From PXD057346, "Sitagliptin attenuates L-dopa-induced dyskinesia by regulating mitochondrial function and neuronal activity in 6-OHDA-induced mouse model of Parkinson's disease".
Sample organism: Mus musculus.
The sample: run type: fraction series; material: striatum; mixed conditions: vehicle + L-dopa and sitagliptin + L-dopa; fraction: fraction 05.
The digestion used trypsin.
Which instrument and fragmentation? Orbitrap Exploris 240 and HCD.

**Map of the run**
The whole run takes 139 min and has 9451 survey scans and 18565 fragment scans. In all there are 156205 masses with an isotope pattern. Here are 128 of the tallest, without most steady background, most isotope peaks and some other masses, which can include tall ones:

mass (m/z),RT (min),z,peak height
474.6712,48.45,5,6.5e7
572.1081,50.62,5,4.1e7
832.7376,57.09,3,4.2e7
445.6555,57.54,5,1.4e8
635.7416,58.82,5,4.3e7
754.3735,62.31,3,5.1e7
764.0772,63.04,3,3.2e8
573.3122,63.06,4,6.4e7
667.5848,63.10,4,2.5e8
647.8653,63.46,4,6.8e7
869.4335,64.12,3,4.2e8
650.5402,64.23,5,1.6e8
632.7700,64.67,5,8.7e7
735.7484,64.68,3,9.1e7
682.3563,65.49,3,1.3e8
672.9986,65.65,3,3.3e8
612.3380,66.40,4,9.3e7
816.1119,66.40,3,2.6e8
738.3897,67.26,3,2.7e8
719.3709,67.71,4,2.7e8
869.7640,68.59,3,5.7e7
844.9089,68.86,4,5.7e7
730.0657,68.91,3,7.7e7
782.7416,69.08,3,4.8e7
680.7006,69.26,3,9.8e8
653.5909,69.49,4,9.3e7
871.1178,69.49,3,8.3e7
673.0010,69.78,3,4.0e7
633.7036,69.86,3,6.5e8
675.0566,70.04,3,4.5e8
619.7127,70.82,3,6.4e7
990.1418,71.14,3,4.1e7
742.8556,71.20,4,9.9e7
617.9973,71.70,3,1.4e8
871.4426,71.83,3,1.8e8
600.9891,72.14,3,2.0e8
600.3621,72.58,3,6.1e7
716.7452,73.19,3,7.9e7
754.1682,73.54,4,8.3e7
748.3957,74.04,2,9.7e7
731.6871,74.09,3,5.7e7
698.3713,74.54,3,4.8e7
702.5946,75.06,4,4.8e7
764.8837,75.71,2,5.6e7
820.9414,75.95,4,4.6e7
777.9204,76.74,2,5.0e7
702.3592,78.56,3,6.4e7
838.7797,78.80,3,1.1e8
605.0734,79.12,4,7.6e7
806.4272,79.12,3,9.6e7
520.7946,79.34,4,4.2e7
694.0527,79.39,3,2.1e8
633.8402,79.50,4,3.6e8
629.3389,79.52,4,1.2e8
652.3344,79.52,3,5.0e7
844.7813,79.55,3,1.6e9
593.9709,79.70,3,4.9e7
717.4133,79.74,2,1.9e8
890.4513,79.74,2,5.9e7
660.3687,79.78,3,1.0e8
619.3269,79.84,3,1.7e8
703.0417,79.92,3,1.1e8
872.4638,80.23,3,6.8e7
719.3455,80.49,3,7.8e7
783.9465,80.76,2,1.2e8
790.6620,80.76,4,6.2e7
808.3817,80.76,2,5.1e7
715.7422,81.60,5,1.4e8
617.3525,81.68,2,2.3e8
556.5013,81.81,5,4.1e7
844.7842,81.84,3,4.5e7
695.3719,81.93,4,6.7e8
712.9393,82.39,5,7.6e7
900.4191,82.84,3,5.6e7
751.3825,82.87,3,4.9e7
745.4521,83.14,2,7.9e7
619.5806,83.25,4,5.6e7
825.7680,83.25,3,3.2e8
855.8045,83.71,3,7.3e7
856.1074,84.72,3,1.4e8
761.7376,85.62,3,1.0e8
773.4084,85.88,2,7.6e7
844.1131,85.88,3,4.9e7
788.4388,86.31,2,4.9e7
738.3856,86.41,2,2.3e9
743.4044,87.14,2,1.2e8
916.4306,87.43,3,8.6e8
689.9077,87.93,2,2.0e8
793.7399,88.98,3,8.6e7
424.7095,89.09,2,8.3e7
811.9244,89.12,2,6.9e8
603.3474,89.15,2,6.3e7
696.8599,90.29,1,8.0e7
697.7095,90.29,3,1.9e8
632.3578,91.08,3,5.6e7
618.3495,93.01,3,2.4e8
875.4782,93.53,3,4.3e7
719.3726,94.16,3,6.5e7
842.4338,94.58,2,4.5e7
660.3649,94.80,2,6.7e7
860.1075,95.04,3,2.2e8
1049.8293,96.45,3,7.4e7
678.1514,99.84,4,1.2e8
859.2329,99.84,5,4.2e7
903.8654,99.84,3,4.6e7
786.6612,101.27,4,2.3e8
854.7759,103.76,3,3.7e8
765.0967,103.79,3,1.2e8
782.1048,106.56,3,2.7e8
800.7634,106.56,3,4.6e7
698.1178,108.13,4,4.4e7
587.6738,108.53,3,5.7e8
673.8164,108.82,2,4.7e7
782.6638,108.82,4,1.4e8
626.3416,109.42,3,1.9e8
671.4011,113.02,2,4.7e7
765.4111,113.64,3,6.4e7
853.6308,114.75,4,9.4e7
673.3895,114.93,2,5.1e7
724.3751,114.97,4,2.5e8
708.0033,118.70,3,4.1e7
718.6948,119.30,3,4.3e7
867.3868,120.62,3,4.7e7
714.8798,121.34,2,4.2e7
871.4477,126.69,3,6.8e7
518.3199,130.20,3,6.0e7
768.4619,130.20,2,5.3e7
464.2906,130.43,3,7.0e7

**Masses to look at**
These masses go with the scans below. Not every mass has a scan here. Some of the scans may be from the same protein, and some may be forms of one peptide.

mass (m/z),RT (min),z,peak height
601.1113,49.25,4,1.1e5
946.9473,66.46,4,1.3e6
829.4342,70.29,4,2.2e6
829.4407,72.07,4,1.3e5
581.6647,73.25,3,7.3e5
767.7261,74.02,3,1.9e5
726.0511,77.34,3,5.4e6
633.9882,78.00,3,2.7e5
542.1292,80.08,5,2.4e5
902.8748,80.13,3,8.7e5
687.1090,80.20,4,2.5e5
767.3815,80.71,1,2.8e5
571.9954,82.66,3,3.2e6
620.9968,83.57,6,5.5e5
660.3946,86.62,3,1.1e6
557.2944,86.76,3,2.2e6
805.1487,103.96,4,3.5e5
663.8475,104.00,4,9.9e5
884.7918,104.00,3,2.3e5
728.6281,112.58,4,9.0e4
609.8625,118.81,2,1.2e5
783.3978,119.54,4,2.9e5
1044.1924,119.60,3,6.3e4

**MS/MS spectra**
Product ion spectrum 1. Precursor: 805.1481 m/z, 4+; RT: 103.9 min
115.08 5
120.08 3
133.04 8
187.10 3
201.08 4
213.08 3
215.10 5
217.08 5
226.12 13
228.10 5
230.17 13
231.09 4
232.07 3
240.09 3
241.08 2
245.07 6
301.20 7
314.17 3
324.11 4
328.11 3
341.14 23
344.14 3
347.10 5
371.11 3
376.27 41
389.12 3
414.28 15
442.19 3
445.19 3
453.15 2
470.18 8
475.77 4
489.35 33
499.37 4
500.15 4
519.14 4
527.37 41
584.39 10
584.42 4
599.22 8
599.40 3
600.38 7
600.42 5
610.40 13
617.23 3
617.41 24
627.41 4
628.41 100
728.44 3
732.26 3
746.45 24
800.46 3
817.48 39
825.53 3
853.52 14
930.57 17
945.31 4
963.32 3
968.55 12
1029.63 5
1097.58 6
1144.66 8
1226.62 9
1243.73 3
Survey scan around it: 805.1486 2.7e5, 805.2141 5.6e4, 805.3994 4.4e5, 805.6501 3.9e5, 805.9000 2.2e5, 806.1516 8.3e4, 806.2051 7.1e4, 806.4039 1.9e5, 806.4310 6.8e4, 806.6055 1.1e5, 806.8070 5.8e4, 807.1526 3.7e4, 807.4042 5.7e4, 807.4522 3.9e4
Possible sequences: {"[TMT6plex]-ALLTPQDEEC[Carbamidomethyl]ADGDTEVDVIAEQLK[TMT6plex]": "99%"}
Assignments: b4 628.41, y1 376.27, b3 527.37, y5 817.48, y2 489.35, y4 746.45, y3 617.41, internal PQD 341.14, y6 930.57, b2 414.28, b6 853.52, b4-H2O 610.40, whole tag 230.17, internal PQ 226.12, b7 968.55, b9 1226.62, internal PQDEE 599.22, internal PQDE 470.18, y8 1144.66, C(cam) immonium 133.04, y3-NH3 600.38, b1 301.20, internal DE 245.07, b8 1097.58, a4 600.42, y7 1029.63, internal C[Carbamidomethyl]AD 347.10, internal DT 217.08, internal VD 215.10, internal TE 231.09, a3 499.37, internal AE 201.08, internal TPQD 442.19, internal C[Carbamidomethyl]A 232.07, internal DTEV 445.19, internal DGDT 389.12, a6 825.53, internal EVD 344.14, y4-H2O 728.44, internal TE-H2O 213.08, y9 1243.73, internal VDV 314.17, internal VD-CO 187.10, y5-NH3 800.46, y3-H2O 599.40

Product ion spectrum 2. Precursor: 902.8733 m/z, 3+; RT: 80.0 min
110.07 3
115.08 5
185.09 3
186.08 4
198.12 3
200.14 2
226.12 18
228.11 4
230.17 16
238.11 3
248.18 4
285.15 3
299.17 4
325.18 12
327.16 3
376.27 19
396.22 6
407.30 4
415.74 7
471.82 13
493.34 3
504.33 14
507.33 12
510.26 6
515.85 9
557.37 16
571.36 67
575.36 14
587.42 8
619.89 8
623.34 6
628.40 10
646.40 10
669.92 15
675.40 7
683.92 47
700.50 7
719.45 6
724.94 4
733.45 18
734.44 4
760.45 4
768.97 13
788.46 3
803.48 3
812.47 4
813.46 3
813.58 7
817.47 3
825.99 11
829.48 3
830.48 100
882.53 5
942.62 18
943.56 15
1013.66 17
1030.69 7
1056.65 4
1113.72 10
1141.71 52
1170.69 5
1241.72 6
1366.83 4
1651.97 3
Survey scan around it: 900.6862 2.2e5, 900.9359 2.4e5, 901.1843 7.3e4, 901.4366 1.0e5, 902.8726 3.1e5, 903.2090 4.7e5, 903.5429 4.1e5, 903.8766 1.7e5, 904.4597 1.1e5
Possible sequences: {"[TMT6plex]-K[TMT6plex]LLEAQPQVANLLPSAAQK[TMT6plex]": "99%"}
Assignments: y6 830.48, b6^2 571.36, b6 1141.71, b8^2 683.92, y1 376.27, b9^2 733.45, internal QP 226.12, b4 942.62, b5 1013.66, whole tag 230.17, y7 943.56, y3 575.36, y2 504.33, b4^2 471.82, b10^2 768.97, internal PQV 325.18, b5^2 507.33, b11^2 825.99, a6 1113.72, y4 646.40, b1 587.42, b7^2 619.89, b3 813.58, y6^2 415.74, b8-NH3^2 675.40, b2 700.50, internal PQVAN 510.26, internal PQVANL 623.34, y10 1241.72, internal PQVA 396.22, b12^2 882.53, y9 1170.69, b9-NH3^2 724.94, y6-H2O 812.47, y8 1056.65, b10-NH3^2 760.45, internal AN 186.08, internal QVA 299.17, b3^2 407.30, b8 1366.83, internal QP-CO 198.12, internal PS 185.09, b11-NH3^2 817.47, y6-NH3 813.46, internal PSAA 327.16, internal VAN 285.15

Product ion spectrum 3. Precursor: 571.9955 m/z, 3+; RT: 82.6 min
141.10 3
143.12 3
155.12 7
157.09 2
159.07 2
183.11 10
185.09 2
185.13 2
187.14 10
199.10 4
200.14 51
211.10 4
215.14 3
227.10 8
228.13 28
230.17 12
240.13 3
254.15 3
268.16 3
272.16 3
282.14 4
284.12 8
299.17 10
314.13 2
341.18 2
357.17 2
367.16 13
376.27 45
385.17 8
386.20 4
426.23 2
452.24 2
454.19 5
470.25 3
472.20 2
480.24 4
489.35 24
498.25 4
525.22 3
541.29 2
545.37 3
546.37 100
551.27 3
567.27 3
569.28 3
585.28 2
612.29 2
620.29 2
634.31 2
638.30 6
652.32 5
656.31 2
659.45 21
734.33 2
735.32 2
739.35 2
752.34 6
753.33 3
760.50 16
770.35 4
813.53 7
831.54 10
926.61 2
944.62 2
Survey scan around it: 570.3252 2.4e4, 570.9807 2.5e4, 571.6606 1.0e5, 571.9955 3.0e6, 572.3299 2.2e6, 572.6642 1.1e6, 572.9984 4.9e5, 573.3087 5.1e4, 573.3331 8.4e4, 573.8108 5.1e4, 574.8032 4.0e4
Possible sequences: {"NLASPEGTLATLGLK[TMT6plex]": "99%"}
Assignments: y3 546.37, a2 200.14, y1 376.27, b2 228.13, y2 489.35, y4 659.45, y5 760.50, whole tag 230.17, b3 299.17, internal TL-CO 187.14, y6 831.54, internal PE 227.10, internal ASPE 385.17, internal PEG 284.12, y6-H2O 813.53, b8-H2O 752.34, internal PE-CO 199.10, b2-NH3 211.10, b8 770.35, b3-NH3 282.14, b4 386.20, internal PEGTL 498.25, internal LAS 272.16, internal LAS-H2O 254.15, internal PEGTLA 569.28, b8-NH3 753.33, internal TL 215.14, y7 944.62, y7-H2O 926.61, internal SP 185.09, internal SP-CO 157.09, internal AS 159.07, internal SPE 314.13, b6 612.29, internal LA 185.13

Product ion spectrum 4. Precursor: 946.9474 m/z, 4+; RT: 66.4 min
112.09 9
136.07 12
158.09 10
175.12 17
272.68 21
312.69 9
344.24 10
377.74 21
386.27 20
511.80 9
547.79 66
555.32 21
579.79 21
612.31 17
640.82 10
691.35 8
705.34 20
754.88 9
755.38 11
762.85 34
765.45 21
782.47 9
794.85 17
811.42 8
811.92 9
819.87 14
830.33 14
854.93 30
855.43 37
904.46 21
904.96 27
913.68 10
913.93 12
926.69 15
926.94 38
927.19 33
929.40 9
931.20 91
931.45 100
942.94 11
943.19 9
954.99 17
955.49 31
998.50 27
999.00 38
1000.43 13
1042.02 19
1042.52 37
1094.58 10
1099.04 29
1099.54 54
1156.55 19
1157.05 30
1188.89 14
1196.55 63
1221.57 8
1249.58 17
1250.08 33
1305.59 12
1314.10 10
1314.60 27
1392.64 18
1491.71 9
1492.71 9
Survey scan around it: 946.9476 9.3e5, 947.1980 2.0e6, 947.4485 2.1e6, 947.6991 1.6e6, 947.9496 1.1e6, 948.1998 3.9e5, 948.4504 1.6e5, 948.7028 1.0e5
Possible sequences: {"[TMT6plex]-RWPLM[Oxidation]NDEGEDNSSTVSIVGRPVAVSC[Carbamidomethyl]SYTGR": "99%"}
Assignments: y11 1196.55, y21^2 13C 1099.54, y19^2 13C 999.00, y16^2 13C 855.43, y20^2 13C 1042.52, y24^2 13C 1250.08, y18^2 13C 955.49, y16^2 854.93, y22^2 13C 1157.05, y21^2 1099.04, y17^2 13C 904.96, y19^2 998.50, y25^2 13C 1314.60, y17^2 904.46, b4-NH3 765.45, b2-NH3 555.32, b7^2 579.79, y13^2 705.34, b1 386.27, y22^2 1156.55, y20^2 1042.02, y13-NH3 1392.64, y24^2 1249.58, y18^2 954.99, y1 175.12, b11^2 794.85, y7 830.33, y9 1000.43, y25-NH3^2 1305.59, Y immonium 136.07, y14^2 13C 755.38, y25^2 1314.10, b7-CH4SO 1094.58, y1-NH3 158.09, y15^2 13C 811.92, b4 782.47, y14^2 754.88, R-NH3 immonium 112.09, y14-NH3 13C 1492.71, y14-NH3 1491.71, y8 929.40, y15^2 811.42

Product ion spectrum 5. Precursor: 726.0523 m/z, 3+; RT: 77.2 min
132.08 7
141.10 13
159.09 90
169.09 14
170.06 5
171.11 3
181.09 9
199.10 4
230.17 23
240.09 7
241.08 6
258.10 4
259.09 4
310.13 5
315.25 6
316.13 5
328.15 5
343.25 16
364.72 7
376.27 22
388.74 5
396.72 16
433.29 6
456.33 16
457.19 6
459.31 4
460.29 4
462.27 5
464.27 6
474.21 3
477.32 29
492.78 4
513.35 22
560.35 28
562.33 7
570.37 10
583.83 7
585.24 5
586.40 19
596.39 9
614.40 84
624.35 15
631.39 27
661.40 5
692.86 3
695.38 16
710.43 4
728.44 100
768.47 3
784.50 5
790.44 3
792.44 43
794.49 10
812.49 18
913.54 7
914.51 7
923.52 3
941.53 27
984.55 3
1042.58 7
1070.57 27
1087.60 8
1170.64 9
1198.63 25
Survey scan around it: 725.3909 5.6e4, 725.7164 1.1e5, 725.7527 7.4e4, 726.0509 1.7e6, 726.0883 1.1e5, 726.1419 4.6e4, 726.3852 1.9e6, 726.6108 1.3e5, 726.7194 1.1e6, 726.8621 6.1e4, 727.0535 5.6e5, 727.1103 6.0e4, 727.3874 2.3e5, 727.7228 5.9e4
Possible sequences: {"[TMT6plex]-LLGTPTEEQWPAM[Oxidation]TK[TMT6plex]": "99%"}
Assignments: y5-CH4SO 728.44, W immonium 159.09, b4 614.40, y5 792.44, y2 477.32, y3-CH4SO 560.35, y4-CH4SO 631.39, b7 941.53, b8 1070.57, b9 1198.63, whole tag 230.17, b3 513.35, y1 376.27, a4 586.40, b6 812.49, b2 456.33, y5^2 396.72, y4 695.38, b1 343.25, y3 624.35, internal PA 169.09, internal PA-CO 141.10, b6-H2O 794.49, a9 1170.64, internal TP-H2O 181.09, b4-H2O 596.39, a8 1042.58, a7 913.54, y6-CH4SO 914.51, y5-CH4SO^2 364.72, internal EQ-H2O 240.09, internal PTEE 457.19, a1 315.25, internal EE-H2O 241.08, internal PTE-H2O 310.13, internal PTEEQ 585.24, internal PAM[Oxidation] 316.13, a6 784.50, internal PTE 328.15, internal EQ 258.10, y2-H2O 459.31, internal TP 199.10, internal EE 259.09, y2-NH3 460.29, b7-H2O 923.52, internal LG 171.11

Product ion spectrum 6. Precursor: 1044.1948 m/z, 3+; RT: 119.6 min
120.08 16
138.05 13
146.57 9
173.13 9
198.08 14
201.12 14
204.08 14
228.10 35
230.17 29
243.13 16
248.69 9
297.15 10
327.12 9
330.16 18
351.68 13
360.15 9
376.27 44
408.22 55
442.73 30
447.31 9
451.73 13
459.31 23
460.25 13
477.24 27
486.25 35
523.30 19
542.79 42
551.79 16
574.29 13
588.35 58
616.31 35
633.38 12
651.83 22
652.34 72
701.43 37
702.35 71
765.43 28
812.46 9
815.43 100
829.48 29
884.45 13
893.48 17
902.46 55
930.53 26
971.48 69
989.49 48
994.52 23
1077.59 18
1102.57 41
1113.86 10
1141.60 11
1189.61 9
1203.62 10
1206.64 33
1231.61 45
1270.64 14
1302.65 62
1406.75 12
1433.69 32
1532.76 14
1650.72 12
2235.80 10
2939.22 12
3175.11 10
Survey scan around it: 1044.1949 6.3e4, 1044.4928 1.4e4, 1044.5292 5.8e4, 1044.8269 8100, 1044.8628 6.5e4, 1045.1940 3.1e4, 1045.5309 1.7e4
Possible sequences: {"[TMT6plex]-TENQISSLEAMVQSIEFTQIEM[Oxidation]K[TMT6plex]": "99%"}
Assignments: b5 815.43, y3 652.34, b4 702.35, b7-H2O 971.48, b10 1302.65, y3-CH4SO 588.35, b6 902.46, b7 989.49, b9 1231.61, y1 376.27, b8 1102.57, y4-CH4SO 701.43, y8-CH4SO 1206.64, b11 1433.69, y5-CH4SO 829.48, whole tag 230.17, y4 765.43, y6-CH4SO 930.53, y6 994.52, y2-CH4SO 459.31, y2 523.30, y7-CH4SO 1077.59, internal SLE 330.16, y5 893.48, internal LE 243.13, F immonium 120.08, y8 1270.64, internal IS 201.12, b12 1532.76, b2 460.25, b3 574.29, b6-H2O 884.45, y10-CH4SO 1406.75, y7 1141.60, a9 1203.62, internal IS-CO 173.13

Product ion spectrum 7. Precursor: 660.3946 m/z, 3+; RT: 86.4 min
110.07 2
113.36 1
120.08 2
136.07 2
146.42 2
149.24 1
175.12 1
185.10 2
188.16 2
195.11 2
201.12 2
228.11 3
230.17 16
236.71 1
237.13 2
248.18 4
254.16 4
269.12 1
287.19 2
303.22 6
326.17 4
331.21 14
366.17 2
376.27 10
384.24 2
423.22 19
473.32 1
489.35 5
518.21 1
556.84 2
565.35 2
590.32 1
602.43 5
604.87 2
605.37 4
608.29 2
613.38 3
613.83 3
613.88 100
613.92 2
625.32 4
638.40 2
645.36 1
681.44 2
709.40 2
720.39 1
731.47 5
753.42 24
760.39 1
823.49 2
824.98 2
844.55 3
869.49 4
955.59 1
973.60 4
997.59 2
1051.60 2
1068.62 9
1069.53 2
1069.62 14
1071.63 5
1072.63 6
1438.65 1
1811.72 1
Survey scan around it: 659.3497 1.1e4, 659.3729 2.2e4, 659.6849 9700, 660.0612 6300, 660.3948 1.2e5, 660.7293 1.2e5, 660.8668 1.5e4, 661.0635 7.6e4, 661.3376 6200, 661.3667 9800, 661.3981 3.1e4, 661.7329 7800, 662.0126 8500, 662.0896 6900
Possible sequences: {"[TMT6plex]-TPPLDPRELEILK[TMT6plex]": "99%"}
Assignments: y8^2 613.88, b5 753.42, internal PPLD 423.22, whole tag 230.17, b1 331.21, y1 376.27, a1 303.22, y2 489.35, y3 602.43, y4 731.47, internal PLD 326.17, internal PR 254.16, y6 973.60, internal PRELE 625.32, y8-NH3^2 605.37, y5 844.55, y7^2 565.35, y12^2 824.98, b4 638.40, y8-H2O^2 604.87, internal PP 195.11, y7-NH3^2 556.84, y6-H2O 955.59

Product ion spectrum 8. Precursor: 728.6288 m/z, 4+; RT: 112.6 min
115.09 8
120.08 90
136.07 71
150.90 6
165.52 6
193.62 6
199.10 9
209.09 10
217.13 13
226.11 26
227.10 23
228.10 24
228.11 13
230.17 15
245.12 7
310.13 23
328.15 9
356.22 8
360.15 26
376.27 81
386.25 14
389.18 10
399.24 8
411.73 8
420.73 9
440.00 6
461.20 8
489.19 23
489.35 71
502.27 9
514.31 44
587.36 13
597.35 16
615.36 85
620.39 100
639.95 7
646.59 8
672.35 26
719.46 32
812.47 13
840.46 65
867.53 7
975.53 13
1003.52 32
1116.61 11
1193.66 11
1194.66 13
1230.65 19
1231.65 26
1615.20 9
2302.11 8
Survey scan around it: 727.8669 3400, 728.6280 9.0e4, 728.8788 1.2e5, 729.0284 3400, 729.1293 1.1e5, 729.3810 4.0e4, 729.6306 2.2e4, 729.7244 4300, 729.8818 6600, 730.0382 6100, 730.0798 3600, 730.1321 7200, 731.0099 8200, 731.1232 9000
Possible sequences: {"[TMT6plex]-GVQTPQYLNPFDEPETFVMIK[TMT6plex]": "99%"}
Assignments: y3 620.39, F immonium 120.08, b4 615.36, y1 376.27, y2 489.35, Y immonium 136.07, b6 840.46, b3 514.31, b7 1003.52, y4 719.46, internal PQ 226.11, b9 13C 1231.65, internal PFD 360.15, internal EP 227.10, internal PFDE 489.19, internal PET-H2O 310.13, b9 1230.65, b4-H2O 597.35, whole tag 230.17, b2 386.25, internal PF-CO 217.13, y8 13C 1194.66, a4 587.36, a6 812.47, a7 975.53, y8 1193.66, b8 1116.61, internal PQY 389.18, internal EP-H2O 209.09, internal TP 199.10, internal PET 328.15, internal PF 245.12

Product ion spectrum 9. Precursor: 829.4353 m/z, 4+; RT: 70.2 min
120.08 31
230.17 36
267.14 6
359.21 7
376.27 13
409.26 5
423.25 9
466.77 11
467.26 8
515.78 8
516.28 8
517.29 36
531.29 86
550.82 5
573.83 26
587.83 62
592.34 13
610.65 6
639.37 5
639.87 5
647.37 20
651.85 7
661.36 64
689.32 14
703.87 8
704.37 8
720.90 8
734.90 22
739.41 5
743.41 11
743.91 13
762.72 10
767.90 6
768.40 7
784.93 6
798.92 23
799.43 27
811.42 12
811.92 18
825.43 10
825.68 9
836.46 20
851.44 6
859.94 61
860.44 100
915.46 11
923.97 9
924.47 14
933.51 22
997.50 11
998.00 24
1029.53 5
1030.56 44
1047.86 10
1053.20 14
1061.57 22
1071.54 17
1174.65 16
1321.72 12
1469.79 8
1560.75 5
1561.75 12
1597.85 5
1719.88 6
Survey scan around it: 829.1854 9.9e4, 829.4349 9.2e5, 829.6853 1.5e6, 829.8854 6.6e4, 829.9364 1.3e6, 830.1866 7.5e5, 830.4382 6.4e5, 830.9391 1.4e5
Possible sequences: {"[TMT6plex]-EK[TMT6plex]ESEIFFQPSQGYRPPPFSEK[TMT6plex]": "99%"}
Assignments: y13^2 13C 860.44, b5^2 531.29, b7^2 661.36, b6^2 587.83, y13^2 859.94, y7 1030.56, whole tag 230.17, F immonium 120.08, b9^2 13C 799.43, y15^2 13C 998.00, b9^2 798.92, b8^2 734.90, b5 1061.57, y6 933.51, y5 836.46, y12^2 13C 811.92, b6 1174.65, y14^2 13C 924.47, internal PSQGYR 689.32, y1 376.27, y3 592.34, y12^2 811.42, b7 1321.72, y14-NH3^2 915.46, y15^2 997.50, b4^2 466.77, b3^2 423.25, y14^2 923.97, y6^2 467.26, y10^2 13C 704.37, y7^2 13C 516.28, y10^2 703.87, y7^2 515.78, y11^2 13C 768.40, b1 359.21, y11^2 767.90, y13-NH3^2 851.44, y4 739.41

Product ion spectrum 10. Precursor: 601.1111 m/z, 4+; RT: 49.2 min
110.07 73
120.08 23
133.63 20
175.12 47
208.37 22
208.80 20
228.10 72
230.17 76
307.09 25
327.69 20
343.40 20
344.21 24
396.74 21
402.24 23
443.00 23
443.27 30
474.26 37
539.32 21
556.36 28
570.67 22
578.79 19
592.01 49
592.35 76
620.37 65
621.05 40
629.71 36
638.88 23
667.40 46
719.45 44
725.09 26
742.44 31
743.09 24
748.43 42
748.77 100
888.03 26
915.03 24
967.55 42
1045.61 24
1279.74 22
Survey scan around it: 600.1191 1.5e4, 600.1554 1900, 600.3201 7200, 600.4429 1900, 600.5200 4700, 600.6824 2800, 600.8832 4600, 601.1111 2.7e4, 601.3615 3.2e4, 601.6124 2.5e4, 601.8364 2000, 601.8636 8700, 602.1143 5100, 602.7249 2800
Possible sequences: {"[TMT6plex]-NVLHRDLK[TMT6plex]PQNLLINR": "99%"}
Assignments: whole tag 230.17, b11^3 13C 592.35, H immonium 110.07, b11^3 592.01, y1 175.12, b13^3 667.40, y10^2 719.45, y8 967.55, b6-NH3^2 474.26, b12^3 629.71, y6 742.44, b2 443.27, b3 556.36, b1 344.21, y13-NH3^2 915.03, y3 402.24, b7^2 539.32

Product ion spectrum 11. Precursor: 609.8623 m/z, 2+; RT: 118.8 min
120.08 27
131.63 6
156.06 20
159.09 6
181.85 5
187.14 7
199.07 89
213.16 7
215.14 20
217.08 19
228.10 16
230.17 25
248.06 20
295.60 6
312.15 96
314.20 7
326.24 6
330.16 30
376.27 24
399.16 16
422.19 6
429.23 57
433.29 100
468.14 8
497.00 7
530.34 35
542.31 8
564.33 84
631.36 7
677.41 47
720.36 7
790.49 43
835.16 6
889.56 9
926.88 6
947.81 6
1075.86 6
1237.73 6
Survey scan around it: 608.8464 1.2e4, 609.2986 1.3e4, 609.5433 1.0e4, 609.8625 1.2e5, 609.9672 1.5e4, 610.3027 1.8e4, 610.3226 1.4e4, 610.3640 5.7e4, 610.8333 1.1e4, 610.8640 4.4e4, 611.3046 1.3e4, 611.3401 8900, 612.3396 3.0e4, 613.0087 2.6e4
Possible sequences: no confident match

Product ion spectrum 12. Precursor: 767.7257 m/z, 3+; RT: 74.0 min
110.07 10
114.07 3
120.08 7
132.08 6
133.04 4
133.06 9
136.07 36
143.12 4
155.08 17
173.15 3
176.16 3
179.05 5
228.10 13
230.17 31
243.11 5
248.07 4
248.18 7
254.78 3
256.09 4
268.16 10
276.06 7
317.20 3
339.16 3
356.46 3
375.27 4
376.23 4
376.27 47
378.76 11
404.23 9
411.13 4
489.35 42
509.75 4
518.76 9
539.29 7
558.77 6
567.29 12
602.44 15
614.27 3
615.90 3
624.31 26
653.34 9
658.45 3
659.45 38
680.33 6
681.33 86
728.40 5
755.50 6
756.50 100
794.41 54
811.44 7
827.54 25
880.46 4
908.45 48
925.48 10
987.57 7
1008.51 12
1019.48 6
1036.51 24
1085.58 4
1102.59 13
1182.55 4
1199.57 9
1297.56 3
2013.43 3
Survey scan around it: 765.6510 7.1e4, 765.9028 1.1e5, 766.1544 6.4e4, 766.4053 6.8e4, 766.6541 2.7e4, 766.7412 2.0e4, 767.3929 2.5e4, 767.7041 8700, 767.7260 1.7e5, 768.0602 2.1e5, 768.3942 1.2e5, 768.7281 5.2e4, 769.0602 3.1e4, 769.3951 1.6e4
Possible sequences: {"[TMT6plex]-SSYGGLNQYN[Deamidated]C[Carbamidomethyl]APGLLK[TMT6plex]": "90%"}
Assignments: y5 756.50, b5 681.33, b6 794.41, b7 908.45, y1 376.27, y2 489.35, y4 659.45, Y immonium 136.07, whole tag 230.17, b4 624.31, y6 827.54, b8 1036.51, internal PG 155.08, y3 602.44, y8 1102.59, a8 1008.51, b3 567.29, y5^2 378.76, internal PGL 268.16, b2 404.23, a5 653.34, b9 1199.57, internal N[Deamidated]C[Carbamidomethyl] 276.06, y7 987.57, a3 539.29, b8-NH3 1019.48, internal NQ 243.11, internal N[Deamidated]C[Carbamidomethyl]-CO 248.07, a7 880.46, y8-NH3 1085.58, b9-NH3 1182.55, a2 376.23, C(cam) immonium 133.04, b10-NH3 1297.56, b1 317.20

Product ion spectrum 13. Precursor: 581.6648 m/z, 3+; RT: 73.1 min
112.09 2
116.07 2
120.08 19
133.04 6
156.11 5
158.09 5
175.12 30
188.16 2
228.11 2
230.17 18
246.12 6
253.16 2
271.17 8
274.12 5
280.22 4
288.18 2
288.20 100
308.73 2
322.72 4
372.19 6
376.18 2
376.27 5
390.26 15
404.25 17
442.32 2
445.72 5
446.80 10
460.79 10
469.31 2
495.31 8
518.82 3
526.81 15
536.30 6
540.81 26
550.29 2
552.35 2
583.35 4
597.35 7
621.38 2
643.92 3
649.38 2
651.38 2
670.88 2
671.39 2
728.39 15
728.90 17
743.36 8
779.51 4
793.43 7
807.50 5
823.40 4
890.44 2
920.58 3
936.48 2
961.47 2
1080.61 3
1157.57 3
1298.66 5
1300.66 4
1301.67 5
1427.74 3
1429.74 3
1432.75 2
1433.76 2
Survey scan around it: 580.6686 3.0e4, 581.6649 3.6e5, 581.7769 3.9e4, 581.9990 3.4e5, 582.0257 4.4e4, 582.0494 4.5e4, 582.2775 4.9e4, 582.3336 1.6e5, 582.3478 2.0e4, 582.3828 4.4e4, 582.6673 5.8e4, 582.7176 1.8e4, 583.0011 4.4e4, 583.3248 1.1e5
Possible sequences: {"[TMT6plex]-K[TMT6plex]GYIC[Carbamidomethyl]IFDIR": "99%"}
Assignments: y2 288.20, y1 175.12, b5^2 540.81, F immonium 120.08, whole tag 230.17, b8^2 13C 728.90, b3^2 404.25, b8^2 728.39, b4^2 460.79, y2-NH3 271.17, b6^2 597.35, internal IC[Carbamidomethyl]-CO 246.12, C(cam) immonium 133.04, y1-NH3 158.09, internal IC[Carbamidomethyl] 274.12, b3 807.50, a3 779.51, y6 823.40, b2^2 322.72, b4 920.58, b5 1080.61, b7^2 13C 671.39, R-NH3 immonium 112.09, b7^2 670.88, y4 550.29, y7 936.48, internal IFD 376.18

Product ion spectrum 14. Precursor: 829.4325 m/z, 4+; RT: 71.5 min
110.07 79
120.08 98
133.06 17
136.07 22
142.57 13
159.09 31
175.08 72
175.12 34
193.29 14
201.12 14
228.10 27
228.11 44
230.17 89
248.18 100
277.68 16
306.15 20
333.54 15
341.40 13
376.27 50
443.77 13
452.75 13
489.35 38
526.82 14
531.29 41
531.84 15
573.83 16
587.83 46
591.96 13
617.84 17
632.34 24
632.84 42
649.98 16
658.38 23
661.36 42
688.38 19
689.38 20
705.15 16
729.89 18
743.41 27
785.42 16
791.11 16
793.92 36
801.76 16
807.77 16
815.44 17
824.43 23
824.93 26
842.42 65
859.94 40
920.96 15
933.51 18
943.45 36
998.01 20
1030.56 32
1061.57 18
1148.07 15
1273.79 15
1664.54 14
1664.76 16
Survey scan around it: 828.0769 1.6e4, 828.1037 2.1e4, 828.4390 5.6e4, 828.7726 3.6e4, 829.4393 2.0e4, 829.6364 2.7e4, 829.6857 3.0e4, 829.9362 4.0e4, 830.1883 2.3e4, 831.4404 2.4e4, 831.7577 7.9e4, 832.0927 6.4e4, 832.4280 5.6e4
Same precursor as scan 9. Recurring here: scan 9's b5, b5^2, b6^2, b7^2, y1, y6, y7 and y13^2.
Possible sequences: {"[TMT6plex]-EK[TMT6plex]ESEIFFQPSQGYRPPPFSEK[TMT6plex]": "90%"}
Assignments: F immonium 120.08, whole tag 230.17, y1 376.27, b6^2 587.83, b7^2 661.36, b5^2 531.29, y13^2 859.94, y7 1030.56, precursor-H2O^4 824.93, Y immonium 136.07, b5 1061.57, y6 933.51

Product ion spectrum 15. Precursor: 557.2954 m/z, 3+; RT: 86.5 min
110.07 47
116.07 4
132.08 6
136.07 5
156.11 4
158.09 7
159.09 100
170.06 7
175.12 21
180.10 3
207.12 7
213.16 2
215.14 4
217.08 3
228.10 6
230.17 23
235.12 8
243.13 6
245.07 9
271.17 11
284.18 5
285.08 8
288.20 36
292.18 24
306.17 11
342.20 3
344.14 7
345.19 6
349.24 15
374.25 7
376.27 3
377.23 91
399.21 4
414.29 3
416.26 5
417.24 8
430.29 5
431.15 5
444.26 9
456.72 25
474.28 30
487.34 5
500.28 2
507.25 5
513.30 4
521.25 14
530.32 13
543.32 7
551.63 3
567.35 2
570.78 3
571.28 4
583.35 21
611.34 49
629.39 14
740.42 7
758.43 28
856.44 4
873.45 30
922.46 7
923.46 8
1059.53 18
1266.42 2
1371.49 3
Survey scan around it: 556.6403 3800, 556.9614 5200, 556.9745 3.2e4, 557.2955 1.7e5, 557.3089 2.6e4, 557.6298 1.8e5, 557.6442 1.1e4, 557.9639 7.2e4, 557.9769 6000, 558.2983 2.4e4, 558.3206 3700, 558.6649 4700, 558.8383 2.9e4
Possible sequences: {"[TMT6plex]-FPHWDEVLELR": "99%"}
Assignments: W immonium 159.09, b1 377.23, b3 611.34, H immonium 110.07, y2 288.20, y7 873.45, b2 474.28, y6 758.43, b5^2 456.72, whole tag 230.17, y1 175.12, a3 583.35, y8 1059.53, a1 349.24, b6^2 521.25, y5 629.39, y4 530.32, b3^2 306.17, y2-NH3 271.17, internal DE 245.07, internal PH 235.12, y3 417.24, y1-NH3 158.09, internal DEV 344.14, internal PH-CO 207.12, y6-H2O 740.42, internal LE 243.13, internal WDE 431.15, b4^2 399.21, y4-NH3 513.30, internal LE-CO 215.14, internal EVL 342.20, internal DE-CO 217.08, b7^2 570.78, internal VL 213.16

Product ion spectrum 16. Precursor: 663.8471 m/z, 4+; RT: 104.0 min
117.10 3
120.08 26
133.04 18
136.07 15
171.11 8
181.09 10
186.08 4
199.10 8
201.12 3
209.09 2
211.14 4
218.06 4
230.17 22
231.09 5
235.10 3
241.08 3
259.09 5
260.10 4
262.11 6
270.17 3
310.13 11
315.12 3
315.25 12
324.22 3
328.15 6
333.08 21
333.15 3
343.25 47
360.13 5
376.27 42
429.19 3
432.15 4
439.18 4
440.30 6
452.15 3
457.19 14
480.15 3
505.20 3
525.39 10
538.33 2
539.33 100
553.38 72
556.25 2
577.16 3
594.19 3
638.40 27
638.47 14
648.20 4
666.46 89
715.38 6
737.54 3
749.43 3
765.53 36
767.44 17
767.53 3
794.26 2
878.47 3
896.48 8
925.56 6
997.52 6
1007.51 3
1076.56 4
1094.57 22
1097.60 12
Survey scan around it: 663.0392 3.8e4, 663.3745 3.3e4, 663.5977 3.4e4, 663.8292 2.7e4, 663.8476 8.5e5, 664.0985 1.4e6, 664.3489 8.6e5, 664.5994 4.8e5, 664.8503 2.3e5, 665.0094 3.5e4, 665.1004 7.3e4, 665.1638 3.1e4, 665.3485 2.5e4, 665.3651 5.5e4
Possible sequences: {"[TMT6plex]-IPLIVC[Carbamidomethyl]GDFNAEPTEEVYK[TMT6plex]": "99%"}
Assignments: y2 539.33, b4 666.46, b3 553.38, b1 343.25, y1 376.27, b5 765.53, y3 638.40, F immonium 120.08, whole tag 230.17, y7 1094.57, internal C[Carbamidomethyl]GD 333.08, C(cam) immonium 133.04, y4 767.44, Y immonium 136.07, internal EPTE 457.19, a4 638.47, a1 315.25, b8 1097.60, internal EPT-H2O 310.13, a3 525.39, internal PT-H2O 181.09, y5 896.48, internal PT 199.10, internal PT-CO 171.11, internal FN 262.11, internal EPT 328.15, b2 440.30, b6 925.56, y6 997.52, internal EE 259.09, internal TE 231.09, internal TEE 360.13, internal C[Carbamidomethyl]G 218.06, y7-H2O 1076.56, internal PL 211.14, internal NA 186.08, internal VC[Carbamidomethyl]GD 432.15, internal VC[Carbamidomethyl] 260.10, internal FNA 333.15, internal EE-H2O 241.08, internal PLI 324.22, y4-H2O 749.43, y2^2 270.17, internal C[Carbamidomethyl]GDF 480.15, y5-H2O 878.47, internal NAE 315.12, a5 737.54, internal PTEEV 556.25

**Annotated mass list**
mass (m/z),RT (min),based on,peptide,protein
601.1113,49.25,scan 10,[TMT6plex]-NVLHRDLK[TMT6plex]PQNLLINR,Cdk5
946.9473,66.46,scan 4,[TMT6plex]-RWPLM[Oxidation]NDEGEDNSSTVSIVGRPVAVSC[Carbamidomethyl]SYTGR,Dmxl2
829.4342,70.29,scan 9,[TMT6plex]-EK[TMT6plex]ESEIFFQPSQGYRPPPFSEK[TMT6plex],Dmxl2
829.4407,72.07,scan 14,[TMT6plex]-EK[TMT6plex]ESEIFFQPSQGYRPPPFSEK[TMT6plex],Dmxl2
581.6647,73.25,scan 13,[TMT6plex]-K[TMT6plex]GYIC[Carbamidomethyl]IFDIR,Dmxl2
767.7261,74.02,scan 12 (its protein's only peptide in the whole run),[TMT6plex]-SSYGGLNQYN[Deamidated]C[Carbamidomethyl]APGLLK[TMT6plex],Foxo1 (rests on one peptide)
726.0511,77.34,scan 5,[TMT6plex]-LLGTPTEEQWPAM[Oxidation]TK[TMT6plex],Cdk5
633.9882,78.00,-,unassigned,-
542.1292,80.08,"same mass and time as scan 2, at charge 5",[TMT6plex]-K[TMT6plex]LLEAQPQVANLLPSAAQK[TMT6plex],Ehbp1
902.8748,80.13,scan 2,[TMT6plex]-K[TMT6plex]LLEAQPQVANLLPSAAQK[TMT6plex],Ehbp1
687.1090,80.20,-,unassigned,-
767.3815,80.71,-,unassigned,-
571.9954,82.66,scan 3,NLASPEGTLATLGLK[TMT6plex],Dmxl2
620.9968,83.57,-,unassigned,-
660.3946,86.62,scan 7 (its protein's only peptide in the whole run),[TMT6plex]-TPPLDPRELEILK[TMT6plex],Egfr (rests on one peptide)
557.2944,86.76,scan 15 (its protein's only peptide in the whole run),[TMT6plex]-FPHWDEVLELR,Rasal1 (rests on one peptide)
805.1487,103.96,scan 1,[TMT6plex]-ALLTPQDEEC[Carbamidomethyl]ADGDTEVDVIAEQLK[TMT6plex],Dmxl2
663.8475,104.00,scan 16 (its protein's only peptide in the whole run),[TMT6plex]-IPLIVC[Carbamidomethyl]GDFNAEPTEEVYK[TMT6plex],Noct (rests on one peptide)
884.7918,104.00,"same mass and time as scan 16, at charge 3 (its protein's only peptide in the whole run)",[TMT6plex]-IPLIVC[Carbamidomethyl]GDFNAEPTEEVYK[TMT6plex],Noct (rests on one peptide)
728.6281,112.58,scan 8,[TMT6plex]-GVQTPQYLNPFDEPETFVMIK[TMT6plex],Ehbp1
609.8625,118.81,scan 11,unassigned,-
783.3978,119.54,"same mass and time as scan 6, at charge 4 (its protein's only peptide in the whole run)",[TMT6plex]-TENQISSLEAMVQSIEFTQIEM[Oxidation]K[TMT6plex],Chmp6 (rests on one peptide)
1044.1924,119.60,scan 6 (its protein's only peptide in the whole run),[TMT6plex]-TENQISSLEAMVQSIEFTQIEM[Oxidation]K[TMT6plex],Chmp6 (rests on one peptide)

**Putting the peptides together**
- Scans 1, 3, 4, 9, 13 and 14: 5 peptides of DmX-like protein 2 (Dmxl2, Q8BPN8). These scans cover residues 871-892, 1051-1082, 1853-1867, 2014-2038 and 2917-2926 of its 3032 residues.
- Scans 2 and 8: 2 peptides of EH domain-binding protein 1 (Ehbp1, Q69ZW3). These scans cover residues 313-333 and 956-974 of its 1231 residues.
- Scans 5 and 10: 2 peptides of Cyclin-dependent kinase 5 (Cdk5, P49615). These scans cover residues 121-136 and 218-232 of its 292 residues.